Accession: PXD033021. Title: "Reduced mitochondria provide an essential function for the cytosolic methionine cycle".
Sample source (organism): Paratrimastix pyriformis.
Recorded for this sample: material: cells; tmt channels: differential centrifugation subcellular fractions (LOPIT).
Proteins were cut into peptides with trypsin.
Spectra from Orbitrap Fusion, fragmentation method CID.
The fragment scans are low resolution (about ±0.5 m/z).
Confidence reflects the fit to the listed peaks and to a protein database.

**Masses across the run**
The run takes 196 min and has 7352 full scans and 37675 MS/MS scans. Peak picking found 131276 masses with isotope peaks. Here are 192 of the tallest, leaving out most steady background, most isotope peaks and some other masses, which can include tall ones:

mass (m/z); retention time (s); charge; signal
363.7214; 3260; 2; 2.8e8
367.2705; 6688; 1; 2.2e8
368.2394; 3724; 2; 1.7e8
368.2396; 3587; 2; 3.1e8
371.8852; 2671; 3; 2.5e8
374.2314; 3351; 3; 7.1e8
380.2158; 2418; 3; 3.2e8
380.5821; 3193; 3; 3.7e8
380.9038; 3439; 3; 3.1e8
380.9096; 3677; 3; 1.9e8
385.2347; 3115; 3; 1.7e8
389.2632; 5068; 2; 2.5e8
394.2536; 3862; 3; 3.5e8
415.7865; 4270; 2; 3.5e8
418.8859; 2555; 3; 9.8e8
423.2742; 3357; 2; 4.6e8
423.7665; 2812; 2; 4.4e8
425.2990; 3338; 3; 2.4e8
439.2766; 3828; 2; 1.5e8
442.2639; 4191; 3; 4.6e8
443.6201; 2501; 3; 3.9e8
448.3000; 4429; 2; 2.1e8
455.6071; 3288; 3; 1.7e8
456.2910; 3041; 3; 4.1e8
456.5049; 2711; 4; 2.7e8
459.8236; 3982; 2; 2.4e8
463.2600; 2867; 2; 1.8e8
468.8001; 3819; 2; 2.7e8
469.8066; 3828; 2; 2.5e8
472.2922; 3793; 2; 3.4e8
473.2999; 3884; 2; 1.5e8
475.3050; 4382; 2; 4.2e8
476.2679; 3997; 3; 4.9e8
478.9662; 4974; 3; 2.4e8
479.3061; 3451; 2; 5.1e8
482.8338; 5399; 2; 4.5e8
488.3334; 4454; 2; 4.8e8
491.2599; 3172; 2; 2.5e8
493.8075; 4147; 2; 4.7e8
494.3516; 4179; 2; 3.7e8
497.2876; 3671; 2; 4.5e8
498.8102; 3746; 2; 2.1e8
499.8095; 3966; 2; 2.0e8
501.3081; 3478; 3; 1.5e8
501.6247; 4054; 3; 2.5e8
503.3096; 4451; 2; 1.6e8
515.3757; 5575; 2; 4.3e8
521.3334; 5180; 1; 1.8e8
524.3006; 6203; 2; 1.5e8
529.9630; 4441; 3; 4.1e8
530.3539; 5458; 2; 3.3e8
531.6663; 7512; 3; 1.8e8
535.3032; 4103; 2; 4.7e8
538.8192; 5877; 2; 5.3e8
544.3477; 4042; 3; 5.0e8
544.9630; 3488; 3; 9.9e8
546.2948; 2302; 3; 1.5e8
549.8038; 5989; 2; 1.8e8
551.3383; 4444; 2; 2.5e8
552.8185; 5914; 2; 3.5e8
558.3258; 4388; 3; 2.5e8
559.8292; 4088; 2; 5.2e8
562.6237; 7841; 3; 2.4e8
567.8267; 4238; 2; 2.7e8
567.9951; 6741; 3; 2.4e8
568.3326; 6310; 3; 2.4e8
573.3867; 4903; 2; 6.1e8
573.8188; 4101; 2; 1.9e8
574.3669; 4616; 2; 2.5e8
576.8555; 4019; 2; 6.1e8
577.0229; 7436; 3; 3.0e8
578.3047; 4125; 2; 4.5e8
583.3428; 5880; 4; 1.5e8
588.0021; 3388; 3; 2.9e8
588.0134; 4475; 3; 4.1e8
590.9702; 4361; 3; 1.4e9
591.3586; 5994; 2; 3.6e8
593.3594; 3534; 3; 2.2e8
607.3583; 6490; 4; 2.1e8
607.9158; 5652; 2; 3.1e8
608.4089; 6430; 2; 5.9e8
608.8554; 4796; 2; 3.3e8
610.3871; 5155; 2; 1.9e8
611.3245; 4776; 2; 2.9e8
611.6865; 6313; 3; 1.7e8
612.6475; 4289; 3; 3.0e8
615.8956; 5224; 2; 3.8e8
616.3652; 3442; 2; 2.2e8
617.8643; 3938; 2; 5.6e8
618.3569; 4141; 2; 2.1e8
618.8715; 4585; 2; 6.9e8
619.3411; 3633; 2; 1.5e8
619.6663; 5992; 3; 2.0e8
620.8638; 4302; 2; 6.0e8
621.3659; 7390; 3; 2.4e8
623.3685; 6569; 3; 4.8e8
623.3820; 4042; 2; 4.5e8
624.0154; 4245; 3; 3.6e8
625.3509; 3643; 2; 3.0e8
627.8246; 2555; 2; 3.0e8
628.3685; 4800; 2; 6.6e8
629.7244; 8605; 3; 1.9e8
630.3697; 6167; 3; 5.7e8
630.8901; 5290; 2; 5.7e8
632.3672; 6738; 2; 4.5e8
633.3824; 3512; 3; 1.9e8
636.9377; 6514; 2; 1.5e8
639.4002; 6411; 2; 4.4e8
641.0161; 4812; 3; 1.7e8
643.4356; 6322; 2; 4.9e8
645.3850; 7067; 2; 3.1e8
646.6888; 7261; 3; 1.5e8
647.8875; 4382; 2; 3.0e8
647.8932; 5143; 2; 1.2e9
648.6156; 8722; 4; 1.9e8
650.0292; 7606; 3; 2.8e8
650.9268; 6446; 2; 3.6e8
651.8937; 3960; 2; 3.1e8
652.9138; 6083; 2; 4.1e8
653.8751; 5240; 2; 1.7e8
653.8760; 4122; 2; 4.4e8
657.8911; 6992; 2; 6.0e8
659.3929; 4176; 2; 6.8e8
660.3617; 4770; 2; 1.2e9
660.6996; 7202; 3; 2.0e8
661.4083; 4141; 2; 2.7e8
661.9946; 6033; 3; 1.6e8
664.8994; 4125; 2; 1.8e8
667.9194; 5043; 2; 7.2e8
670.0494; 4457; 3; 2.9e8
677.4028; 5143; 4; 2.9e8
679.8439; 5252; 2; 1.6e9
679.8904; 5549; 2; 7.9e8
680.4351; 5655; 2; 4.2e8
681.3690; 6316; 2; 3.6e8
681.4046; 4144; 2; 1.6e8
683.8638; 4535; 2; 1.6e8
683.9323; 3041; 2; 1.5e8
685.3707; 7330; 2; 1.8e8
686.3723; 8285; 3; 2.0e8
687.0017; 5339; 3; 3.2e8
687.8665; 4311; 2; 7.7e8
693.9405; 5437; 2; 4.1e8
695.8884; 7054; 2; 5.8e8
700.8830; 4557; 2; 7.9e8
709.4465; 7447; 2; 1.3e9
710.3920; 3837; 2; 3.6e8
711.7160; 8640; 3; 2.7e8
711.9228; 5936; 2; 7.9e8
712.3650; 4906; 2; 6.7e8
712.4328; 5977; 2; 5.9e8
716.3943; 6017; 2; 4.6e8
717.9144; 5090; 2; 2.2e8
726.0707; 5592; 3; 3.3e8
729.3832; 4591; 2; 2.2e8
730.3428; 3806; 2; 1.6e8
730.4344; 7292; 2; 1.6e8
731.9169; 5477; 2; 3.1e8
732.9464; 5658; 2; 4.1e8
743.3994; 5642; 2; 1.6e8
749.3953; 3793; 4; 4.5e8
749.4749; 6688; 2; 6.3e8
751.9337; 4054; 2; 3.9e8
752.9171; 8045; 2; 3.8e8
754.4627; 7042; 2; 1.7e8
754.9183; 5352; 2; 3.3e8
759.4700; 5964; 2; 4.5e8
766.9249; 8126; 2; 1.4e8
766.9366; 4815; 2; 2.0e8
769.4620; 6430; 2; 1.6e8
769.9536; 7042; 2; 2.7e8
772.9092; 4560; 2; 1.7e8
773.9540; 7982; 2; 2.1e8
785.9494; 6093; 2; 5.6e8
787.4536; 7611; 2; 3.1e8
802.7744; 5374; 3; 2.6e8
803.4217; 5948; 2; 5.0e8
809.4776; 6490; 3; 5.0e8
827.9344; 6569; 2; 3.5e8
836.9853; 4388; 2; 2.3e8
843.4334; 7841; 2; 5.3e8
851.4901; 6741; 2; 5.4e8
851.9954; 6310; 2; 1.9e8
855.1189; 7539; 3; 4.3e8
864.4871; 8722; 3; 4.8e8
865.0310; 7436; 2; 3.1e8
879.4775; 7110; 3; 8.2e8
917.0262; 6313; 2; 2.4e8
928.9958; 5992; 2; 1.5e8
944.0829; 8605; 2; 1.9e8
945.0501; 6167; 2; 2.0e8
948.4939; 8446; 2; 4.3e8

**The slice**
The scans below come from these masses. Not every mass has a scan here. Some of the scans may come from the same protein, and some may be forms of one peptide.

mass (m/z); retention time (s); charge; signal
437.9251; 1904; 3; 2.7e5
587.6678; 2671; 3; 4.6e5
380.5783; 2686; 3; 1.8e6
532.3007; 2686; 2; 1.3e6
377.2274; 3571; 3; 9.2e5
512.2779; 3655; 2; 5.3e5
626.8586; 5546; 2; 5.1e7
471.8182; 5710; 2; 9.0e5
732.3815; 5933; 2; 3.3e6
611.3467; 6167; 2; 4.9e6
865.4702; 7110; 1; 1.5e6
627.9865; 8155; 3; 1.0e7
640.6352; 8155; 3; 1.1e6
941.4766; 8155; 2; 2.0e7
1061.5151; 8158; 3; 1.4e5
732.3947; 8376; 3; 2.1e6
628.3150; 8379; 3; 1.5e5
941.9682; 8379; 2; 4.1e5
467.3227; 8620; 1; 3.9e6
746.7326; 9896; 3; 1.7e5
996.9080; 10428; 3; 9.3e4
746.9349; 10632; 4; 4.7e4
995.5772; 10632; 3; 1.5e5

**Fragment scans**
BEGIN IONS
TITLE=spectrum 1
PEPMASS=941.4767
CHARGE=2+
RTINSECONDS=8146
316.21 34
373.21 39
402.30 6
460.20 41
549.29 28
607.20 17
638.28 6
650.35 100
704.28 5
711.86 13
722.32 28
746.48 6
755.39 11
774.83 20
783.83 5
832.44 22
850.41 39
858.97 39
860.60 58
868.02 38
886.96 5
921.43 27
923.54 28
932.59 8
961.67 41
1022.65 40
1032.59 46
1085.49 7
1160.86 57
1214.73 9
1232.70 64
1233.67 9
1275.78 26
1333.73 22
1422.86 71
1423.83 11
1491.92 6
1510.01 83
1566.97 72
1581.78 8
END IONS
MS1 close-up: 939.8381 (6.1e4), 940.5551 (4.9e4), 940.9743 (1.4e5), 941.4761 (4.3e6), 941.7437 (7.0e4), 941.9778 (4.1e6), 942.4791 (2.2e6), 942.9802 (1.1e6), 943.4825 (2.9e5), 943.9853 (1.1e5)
Top hit: (tmt)-ATFTPLTAQDFSGPAE, very high, 99%
Labelled peaks: b4 (650.35); b12 (1510.01); b13 (1566.97); b11 (1422.86); y12 (1232.70); b6 (860.60); b9 (1160.86); b8 (1032.59); y5 (460.20); b7 (961.67); y10 (1022.65); y4 (373.21); y8 (850.41); y3 (316.21); b3 (549.29); y7 (722.32); y9 (921.43); b10 (1275.78); y8-H2O (832.44); y13 (1333.73); y6 (607.20); b11 isotope (1423.83); y12-H2O (1214.73); y12 isotope (1233.67); prec-H2O++ (932.59); y15 (1581.78); b2 (402.30); b12-H2O (1491.92); y7-H2O (704.28)

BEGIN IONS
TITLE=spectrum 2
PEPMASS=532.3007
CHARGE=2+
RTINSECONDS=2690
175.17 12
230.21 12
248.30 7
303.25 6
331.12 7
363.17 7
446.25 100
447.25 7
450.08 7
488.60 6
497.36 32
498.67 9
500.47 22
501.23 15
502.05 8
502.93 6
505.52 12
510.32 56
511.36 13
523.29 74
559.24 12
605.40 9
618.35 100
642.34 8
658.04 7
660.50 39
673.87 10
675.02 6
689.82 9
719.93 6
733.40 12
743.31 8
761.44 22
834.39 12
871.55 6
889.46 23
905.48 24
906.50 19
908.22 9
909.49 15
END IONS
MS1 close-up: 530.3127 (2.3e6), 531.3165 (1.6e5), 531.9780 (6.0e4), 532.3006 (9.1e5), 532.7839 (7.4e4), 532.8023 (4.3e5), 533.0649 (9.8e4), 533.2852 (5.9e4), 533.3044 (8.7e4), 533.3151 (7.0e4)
Top hit: (tmt)-TDLTTQR, very high, 99%
Labelled peaks: b2 (446.25); y5 (618.35); prec-H2O++ (523.29); b4 (660.50); b6 (889.46); b5 (761.44); b3 (559.24); y6 (733.40); y1 (175.17); b4-H2O (642.34); b2 isotope (447.25); b1 (331.12); b6-H2O (871.55)

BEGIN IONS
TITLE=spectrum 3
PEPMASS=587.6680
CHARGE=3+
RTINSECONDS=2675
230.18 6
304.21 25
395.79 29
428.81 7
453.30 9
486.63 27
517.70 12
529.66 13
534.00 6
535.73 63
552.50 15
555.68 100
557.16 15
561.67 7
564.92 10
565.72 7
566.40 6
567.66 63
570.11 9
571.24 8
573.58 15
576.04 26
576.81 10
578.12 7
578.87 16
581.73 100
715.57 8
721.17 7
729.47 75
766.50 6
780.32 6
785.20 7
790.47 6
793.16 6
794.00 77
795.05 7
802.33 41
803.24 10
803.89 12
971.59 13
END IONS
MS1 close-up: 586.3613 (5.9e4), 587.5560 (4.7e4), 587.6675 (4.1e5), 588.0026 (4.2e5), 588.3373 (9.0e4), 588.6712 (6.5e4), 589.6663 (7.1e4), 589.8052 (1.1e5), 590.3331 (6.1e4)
Top hit: (tmt)-VLREEDK(tmt)EER, very high, 98%
Labelled peaks: prec-H2O+++ (581.73); b9++ (794.00); b8++ (729.47); y4++ (395.79); b6++ or b8+++ (486.63); y2 (304.21); b9+++ (529.66); b6 (971.59); y6++ (517.70); y5++ (453.30); b5++ (428.81); y4 (790.47)

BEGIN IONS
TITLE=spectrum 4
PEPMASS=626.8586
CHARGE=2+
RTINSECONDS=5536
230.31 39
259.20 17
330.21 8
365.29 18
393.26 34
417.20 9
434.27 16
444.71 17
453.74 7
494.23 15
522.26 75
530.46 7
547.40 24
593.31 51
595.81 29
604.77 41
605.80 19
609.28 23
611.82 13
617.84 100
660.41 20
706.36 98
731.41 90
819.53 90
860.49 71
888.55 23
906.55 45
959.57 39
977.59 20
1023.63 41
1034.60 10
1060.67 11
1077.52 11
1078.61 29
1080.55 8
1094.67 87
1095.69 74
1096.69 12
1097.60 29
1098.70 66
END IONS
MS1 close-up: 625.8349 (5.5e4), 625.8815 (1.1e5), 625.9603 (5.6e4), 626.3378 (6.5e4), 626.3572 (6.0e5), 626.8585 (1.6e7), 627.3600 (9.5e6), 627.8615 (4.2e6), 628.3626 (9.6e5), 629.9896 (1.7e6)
Top hit: (tmt)-YEALLSATR, very high, 99%
Labelled peaks: prec-H2O++ (617.84); b4 (706.36); b5 (819.53); y7 (731.41); b2 (522.26); y8 (860.49); b3 (593.31); b6 (906.55); b7-H2O (959.57); b1 (393.26); b8 (1078.61); y5 (547.40); b6-H2O (888.55); y6 (660.41); b7 (977.59); a1 (365.29); y2-NH3 (259.20); y4 (434.27); a2 (494.23); b8-H2O (1060.67); y4-NH3 (417.20); y3-NH3 (330.21); y5-NH3 (530.46); b6++ (453.74)

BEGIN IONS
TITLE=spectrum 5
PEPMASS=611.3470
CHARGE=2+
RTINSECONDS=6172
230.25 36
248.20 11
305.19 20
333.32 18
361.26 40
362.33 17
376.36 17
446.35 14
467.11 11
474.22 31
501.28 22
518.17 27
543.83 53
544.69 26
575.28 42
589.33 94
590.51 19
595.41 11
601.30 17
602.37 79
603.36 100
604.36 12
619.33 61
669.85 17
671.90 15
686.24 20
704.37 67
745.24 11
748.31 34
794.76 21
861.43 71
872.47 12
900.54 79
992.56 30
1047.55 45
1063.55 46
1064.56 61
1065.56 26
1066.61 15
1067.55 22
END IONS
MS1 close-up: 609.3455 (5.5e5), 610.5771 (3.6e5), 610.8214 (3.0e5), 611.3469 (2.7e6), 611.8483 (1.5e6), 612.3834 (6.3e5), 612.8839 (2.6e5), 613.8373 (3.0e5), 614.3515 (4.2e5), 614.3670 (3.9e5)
Top hit: (tmt)-MLETPVFR, very high, 99%
Labelled peaks: b3 (603.36); prec-H2O++ (602.37); b6 (900.54); y7 (861.43); b4 (704.37); y5 (619.33); b7 (1047.55); a3 (575.28); b1 (361.26); y6 (748.31); b2 (474.22); y4 (518.17); y4-NH3 (501.28); y2-NH3 (305.19); a1 (333.32); y5-H2O (601.30); a2 (446.35); b3 isotope (604.36); a6 (872.47)

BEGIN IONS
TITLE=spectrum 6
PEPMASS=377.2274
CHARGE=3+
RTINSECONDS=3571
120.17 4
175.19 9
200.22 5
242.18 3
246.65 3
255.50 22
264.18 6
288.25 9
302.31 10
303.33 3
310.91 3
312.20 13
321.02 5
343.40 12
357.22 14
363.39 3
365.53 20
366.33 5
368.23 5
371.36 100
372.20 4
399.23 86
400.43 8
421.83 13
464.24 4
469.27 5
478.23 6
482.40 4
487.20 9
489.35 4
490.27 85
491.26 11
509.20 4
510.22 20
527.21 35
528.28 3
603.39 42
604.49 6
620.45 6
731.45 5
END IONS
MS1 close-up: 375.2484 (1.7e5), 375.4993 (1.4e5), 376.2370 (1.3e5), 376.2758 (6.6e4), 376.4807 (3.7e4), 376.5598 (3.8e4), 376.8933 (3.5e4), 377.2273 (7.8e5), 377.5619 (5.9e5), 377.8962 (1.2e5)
Top hit: (ac)-DELQLLK(tmt), moderate, 75%
Labelled peaks: prec-H2O+++ (371.36); b4-H2O (510.22); y4++ (365.53); b5-H2O++ (312.20); y6++ (487.20); y2 (489.35)

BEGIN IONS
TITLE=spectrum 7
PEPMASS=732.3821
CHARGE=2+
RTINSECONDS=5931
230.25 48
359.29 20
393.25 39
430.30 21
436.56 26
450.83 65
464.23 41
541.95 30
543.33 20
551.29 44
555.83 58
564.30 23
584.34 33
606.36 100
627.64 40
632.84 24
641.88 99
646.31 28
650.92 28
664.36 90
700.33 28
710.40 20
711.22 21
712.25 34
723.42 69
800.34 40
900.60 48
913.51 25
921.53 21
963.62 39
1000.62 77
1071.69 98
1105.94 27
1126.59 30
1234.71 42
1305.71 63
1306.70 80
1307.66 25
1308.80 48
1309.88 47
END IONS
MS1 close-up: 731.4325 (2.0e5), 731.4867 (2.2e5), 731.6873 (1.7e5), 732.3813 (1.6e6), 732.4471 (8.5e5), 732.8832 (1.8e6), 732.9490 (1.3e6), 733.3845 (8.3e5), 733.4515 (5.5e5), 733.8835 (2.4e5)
Top hit: (tmt)-YASLAPMYYR, very high, 99%
Labelled peaks: y9 (1071.69); b4 (664.36); y8 (1000.62); prec-H2O++ (723.42); b3 (551.29); b2 (464.23); y6 (800.34); b1 (393.25); b7 (963.62); b8 (1126.59); b4-H2O (646.31); y7 (913.51)

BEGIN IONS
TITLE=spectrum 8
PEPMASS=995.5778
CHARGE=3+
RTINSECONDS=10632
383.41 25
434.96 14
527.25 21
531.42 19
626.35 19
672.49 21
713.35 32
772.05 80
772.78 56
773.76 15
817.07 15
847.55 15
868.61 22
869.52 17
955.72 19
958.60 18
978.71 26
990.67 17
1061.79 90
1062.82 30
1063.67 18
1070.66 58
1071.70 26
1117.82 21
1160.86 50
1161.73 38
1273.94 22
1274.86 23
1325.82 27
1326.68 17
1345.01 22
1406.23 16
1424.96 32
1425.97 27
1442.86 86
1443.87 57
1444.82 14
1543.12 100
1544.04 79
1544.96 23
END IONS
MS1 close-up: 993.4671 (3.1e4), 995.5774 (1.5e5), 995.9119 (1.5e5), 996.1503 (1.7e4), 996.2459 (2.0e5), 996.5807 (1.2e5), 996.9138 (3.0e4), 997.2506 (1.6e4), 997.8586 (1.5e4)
Top hit: (tmt)-VLALNGASDWSVPTALVAPLHELLLR, high, 90%
Labelled peaks: y14 (1543.12); y9 (1061.79); b12 (1442.86); y14++ (772.05); y14 isotope (1544.04); b9 (1070.66); b12 isotope (1443.87); y10 (1160.86); y10 isotope (1161.73); b12-H2O (1424.96); y9 isotope (1062.82); b11-H2O (1325.82); b12-H2O isotope (1425.97); b9 isotope (1071.70); y3-H2O (383.41); y11 (1273.94); b7 (868.61); y12 (1345.01); b8 (955.72); y9++ (531.42); y8 (990.67); b11-H2O isotope (1326.68); b25++ (1406.23); b15-H2O++ (847.55); b7++ (434.96)

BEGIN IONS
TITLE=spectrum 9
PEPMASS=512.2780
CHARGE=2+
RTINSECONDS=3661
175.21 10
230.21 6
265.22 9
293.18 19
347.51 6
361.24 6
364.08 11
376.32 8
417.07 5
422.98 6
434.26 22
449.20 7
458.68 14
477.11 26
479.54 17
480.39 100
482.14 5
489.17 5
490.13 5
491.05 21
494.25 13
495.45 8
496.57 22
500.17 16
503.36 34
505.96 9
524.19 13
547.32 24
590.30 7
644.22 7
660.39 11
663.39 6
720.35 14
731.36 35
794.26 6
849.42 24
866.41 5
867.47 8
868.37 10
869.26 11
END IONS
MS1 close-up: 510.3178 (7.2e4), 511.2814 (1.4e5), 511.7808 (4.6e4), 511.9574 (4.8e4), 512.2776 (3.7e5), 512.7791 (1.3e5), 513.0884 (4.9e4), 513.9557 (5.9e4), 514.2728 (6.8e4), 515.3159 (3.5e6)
Compared with scan 4, this peptide measures about 229.16 Da lighter. The peaks in common include scan 4's y4, y5, y6 and y7. Shifted by that mass: that scan's b2 to 293.18, b3 to 364.08, b4 to 477.11, b5 to 590.30, b8 to 849.42.
Top hit: YEALLSATR, very high, 99%
Labelled peaks: y7 (731.36); prec-H2O++ (503.36); b4 (477.11); y5 (547.32); b8 (849.42); y4 (434.26); b2 (293.18); a7 (720.35); b3 (364.08); y6 (660.39); y1 (175.21); a2 or y5-H2O++ (265.22); a4 (449.20); b5 (590.30); y4-NH3 (417.07)

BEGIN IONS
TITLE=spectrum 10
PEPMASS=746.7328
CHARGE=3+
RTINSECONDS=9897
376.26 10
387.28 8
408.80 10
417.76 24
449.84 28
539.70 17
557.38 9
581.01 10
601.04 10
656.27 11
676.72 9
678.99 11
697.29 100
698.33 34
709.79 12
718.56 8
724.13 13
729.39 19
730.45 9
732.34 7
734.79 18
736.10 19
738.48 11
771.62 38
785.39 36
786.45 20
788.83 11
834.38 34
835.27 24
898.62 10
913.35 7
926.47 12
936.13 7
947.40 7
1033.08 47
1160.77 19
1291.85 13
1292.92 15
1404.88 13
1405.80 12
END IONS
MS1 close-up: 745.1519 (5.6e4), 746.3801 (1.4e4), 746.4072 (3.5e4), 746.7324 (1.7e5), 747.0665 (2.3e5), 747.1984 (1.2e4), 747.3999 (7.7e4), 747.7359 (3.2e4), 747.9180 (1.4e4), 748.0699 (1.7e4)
Top hit: (tmt)-DVIVEIFDMIHPVNPDR, very high, 99%
Labelled peaks: y6 (697.29); b11++ (771.62); b5 (785.39); y6 isotope (698.33); y7 (834.38); b6++ (449.84); y7++ (417.76); b5 isotope (786.45); b8 (1160.77); y9++ (539.70); b9 (1291.85); b10 (1404.88); b10 isotope (1405.80); b14++ (926.47); b4 (656.27); b8++ (581.01); b6 (898.62); b3 (557.38); y12-H2O++ (718.56); y3 (387.28)

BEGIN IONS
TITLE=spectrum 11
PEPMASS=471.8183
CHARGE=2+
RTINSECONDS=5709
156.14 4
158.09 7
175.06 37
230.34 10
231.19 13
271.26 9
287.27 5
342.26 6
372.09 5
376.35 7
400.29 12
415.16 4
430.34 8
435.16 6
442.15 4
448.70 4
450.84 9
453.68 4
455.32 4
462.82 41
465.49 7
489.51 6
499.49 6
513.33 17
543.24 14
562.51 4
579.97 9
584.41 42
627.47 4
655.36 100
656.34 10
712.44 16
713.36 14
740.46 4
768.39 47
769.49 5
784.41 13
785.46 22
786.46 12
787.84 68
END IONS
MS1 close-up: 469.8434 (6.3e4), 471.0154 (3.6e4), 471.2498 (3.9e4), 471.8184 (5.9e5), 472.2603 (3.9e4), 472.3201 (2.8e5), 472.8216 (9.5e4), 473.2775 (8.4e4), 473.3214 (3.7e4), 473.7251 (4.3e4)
Top hit: (tmt)-GLLAALR, very high, 99%
Labelled peaks: b5 (655.36); b6 (768.39); b4 (584.41); prec-H2O++ (462.82); y1 (175.06); b3 (513.33); y5 (543.24); b2 (400.29); y2-NH3 (271.26); y4 (430.34); y1-NH3 (158.09); y3-NH3 (342.26); b6 isotope (769.49); a2 (372.09); b1 (287.27); a6 (740.46); a5 (627.47)

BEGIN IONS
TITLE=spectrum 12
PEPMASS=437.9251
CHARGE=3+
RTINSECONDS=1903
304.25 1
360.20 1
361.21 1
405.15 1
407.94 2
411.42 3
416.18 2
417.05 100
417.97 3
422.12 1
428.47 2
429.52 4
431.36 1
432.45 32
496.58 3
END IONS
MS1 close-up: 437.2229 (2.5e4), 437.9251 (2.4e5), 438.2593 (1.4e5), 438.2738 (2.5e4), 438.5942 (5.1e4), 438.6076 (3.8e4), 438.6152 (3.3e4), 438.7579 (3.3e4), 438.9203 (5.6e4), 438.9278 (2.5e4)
Top hit: no reliable match

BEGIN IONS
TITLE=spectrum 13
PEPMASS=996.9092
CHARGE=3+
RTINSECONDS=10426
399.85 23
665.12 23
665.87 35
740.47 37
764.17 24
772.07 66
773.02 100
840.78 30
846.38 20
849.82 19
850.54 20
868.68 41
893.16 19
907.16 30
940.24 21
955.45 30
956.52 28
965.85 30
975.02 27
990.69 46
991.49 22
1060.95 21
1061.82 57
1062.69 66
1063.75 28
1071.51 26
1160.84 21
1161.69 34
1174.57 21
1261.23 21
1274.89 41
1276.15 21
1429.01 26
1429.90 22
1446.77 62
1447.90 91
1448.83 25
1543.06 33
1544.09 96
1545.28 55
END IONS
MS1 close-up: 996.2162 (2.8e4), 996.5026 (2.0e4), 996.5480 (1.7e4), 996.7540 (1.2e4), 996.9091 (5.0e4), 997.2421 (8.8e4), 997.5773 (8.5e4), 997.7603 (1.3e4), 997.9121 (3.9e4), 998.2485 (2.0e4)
Top hit: (tmt)-VLALNGASDW(kyn)SVPTALVAPLHELLLR, very low, 35%
Labelled peaks: b13 (1544.09); y14++ (772.07); b12 (1446.77); y9 (1061.82); b13 isotope (1545.28); y8 (990.69); b7 (868.68); b5 (740.47); y14 (1543.06); b8 or b17-H2O++ (955.45); b12-H2O or y13-NH3 (1429.01); y19++ (1060.95); y10 (1160.84); b7-H2O (850.54); b15-H2O++ or y24+++ (849.82)

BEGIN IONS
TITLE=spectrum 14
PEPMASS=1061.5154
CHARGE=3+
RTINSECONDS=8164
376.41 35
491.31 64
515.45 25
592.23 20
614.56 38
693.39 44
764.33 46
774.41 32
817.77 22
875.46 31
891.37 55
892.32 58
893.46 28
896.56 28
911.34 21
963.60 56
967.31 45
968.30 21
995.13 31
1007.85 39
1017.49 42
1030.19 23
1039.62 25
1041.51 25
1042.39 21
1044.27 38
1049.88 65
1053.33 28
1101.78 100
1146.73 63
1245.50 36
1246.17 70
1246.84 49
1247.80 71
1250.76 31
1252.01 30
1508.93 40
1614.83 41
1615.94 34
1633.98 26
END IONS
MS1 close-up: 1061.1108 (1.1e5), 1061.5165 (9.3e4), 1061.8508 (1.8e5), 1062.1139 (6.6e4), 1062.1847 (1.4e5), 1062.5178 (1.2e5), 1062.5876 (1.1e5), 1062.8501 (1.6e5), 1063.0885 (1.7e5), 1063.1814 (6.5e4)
Top hit: (tmt)-SQSC(cam)QAPEMQQEWLTWAQATTDK(tmt), very high, 99%
Labelled peaks: b16-H2O++ (1101.78); y2 (491.31); y17++ (1146.73); y6 (892.32); y7 (963.60); b6 (891.37); y5 (764.33); b14++ (967.31); y4 (693.39); b15++ (1017.49); b19++ (1245.50); y1 (376.41); y9 (1250.76); y6 isotope (893.46); b12 (1633.98); b3-NH3 (515.45); b12++ (817.77); y3 (592.23)

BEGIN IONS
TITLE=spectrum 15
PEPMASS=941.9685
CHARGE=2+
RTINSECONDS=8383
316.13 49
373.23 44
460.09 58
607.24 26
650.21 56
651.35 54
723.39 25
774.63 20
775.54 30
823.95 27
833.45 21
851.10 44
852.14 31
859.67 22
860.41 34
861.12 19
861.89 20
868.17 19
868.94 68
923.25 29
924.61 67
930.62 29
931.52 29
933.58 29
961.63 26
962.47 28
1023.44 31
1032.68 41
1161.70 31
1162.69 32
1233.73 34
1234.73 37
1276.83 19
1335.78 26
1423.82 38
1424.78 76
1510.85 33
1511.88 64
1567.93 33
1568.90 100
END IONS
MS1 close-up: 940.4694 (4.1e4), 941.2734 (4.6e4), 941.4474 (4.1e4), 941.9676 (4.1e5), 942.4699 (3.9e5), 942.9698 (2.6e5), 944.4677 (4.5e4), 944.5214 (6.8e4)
Against scan 1, this peptide measures about 0.98 Da heavier. Shared peaks include that scan's b4, b6, b7, b8, y3, y4, y5 and y6.
Top hit: (tmt)-ATFTPLTAQ(deam)DFSGPAE, very high, 98%
Labelled peaks: y5 (460.09); b4 (650.21); y3 (316.13); y4 (373.23); y8 (851.10); b8 (1032.68); b11 (1423.82); b6 (860.41); y12 (1233.73); b13 (1567.93); b12 (1510.85); y10 (1023.44); y8 isotope (852.14); b9 (1161.70); y6 (607.24); b7 (961.63); y8-H2O (833.45); b10 (1276.83)

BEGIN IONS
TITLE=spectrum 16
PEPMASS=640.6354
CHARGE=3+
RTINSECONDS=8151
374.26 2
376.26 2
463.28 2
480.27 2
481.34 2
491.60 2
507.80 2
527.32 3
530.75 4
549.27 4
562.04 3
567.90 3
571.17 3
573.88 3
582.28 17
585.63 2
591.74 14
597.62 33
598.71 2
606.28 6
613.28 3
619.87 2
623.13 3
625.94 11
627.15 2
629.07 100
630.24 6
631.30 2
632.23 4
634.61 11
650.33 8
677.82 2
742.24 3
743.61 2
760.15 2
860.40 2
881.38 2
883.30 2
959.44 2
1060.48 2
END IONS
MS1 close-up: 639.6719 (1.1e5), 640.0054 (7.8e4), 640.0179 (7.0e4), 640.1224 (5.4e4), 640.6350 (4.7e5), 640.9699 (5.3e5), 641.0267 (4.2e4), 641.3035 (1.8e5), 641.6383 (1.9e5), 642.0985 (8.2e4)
Top hit: (tmt)-ATFTPLTAQDFSGPAE, carrying a calcium ion in place of two protons (+37.947 Da) at an undetermined site, low, 40%
Labelled peaks: prec-H2O+++ (634.61); b4 (650.33); b4-H2O (632.23); b3 (549.27); y7-H2O (742.24); b6 (860.40); y10 (1060.48); y9 (959.44)

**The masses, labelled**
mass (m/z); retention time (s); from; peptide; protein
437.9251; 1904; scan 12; no label; -
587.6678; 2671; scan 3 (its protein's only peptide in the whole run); (tmt)-VLREEDK(tmt)EER; Sodium/hydrogen exchanger (A0ABQ8UHV5) (rests on one peptide)
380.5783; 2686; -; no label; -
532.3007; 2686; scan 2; (tmt)-TDLTTQR; Ras-related protein Rab-5A (A0ABQ8UTA4)
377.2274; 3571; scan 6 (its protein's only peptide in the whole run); (ac)-DELQLLK(tmt) (uncertain); Protein kinase domain-containing protein (A0ABQ8U8E0), if the peptide is right (rests on one peptide)
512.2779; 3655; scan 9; YEALLSATR; Uncharacterized protein (A0ABQ8UHC5)
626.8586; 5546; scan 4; (tmt)-YEALLSATR; Uncharacterized protein (A0ABQ8UHC5)
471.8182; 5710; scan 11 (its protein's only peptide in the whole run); (tmt)-GLLAALR; Non-specific serine/threonine protein kinase (A0ABQ8UVQ7) (rests on one peptide)
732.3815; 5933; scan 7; (tmt)-YASLAPMYYR; Ras-related protein Rab-5A (A0ABQ8UTA4)
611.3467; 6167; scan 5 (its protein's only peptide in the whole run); (tmt)-MLETPVFR; Spore coat protein H (A0ABQ8UHU1) (rests on one peptide)
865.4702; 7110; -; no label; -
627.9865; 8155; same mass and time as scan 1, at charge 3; (tmt)-ATFTPLTAQDFSGPAE; Uncharacterized protein (A0ABQ8UHC5)
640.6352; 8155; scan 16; (tmt)-ATFTPLTAQDFSGPAE with a calcium ion in place of two protons (+37.947 Da) (unlocalised) (only a guess); Uncharacterized protein (A0ABQ8UHC5), if the peptide is right
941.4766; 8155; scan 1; (tmt)-ATFTPLTAQDFSGPAE; Uncharacterized protein (A0ABQ8UHC5)
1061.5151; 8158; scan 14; (tmt)-SQSC(cam)QAPEMQQEWLTWAQATTDK(tmt); Uncharacterized protein (A0ABQ8UHC5)
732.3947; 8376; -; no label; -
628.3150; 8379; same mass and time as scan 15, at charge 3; (tmt)-ATFTPLTAQ(deam)DFSGPAE; Uncharacterized protein (A0ABQ8UHC5)
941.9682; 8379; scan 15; (tmt)-ATFTPLTAQ(deam)DFSGPAE; Uncharacterized protein (A0ABQ8UHC5)
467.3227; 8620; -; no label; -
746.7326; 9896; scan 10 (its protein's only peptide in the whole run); (tmt)-DVIVEIFDMIHPVNPDR; Serine/threonine-protein phosphatase 2A regulatory subunit B'' subunit gamma (A0ABQ8UMK3) (rests on one peptide)
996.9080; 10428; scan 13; (tmt)-VLALNGASDW(kyn)SVPTALVAPLHELLLR (only a guess); Uncharacterized protein (A0ABQ8UHC5), if the peptide is right
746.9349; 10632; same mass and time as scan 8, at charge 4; (tmt)-VLALNGASDWSVPTALVAPLHELLLR; Uncharacterized protein (A0ABQ8UHC5)
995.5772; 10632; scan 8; (tmt)-VLALNGASDWSVPTALVAPLHELLLR; Uncharacterized protein (A0ABQ8UHC5)

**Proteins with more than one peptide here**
- Scans 1, 4, 8, 9, 14 and 15: 4 peptides of Uncharacterized protein (PAPYR_6508, A0ABQ8UHC5). These scans cover residues 269-291, 294-302, 310-335 and 441-456 of its 456 residues. Scans 13 and 16 may belong here too.
- Scans 2 and 7: 2 peptides of Ras-related protein Rab-5A (PAPYR_4052, A0ABQ8UTA4). These scans cover residues 66-75 and 119-125 of its 199 residues.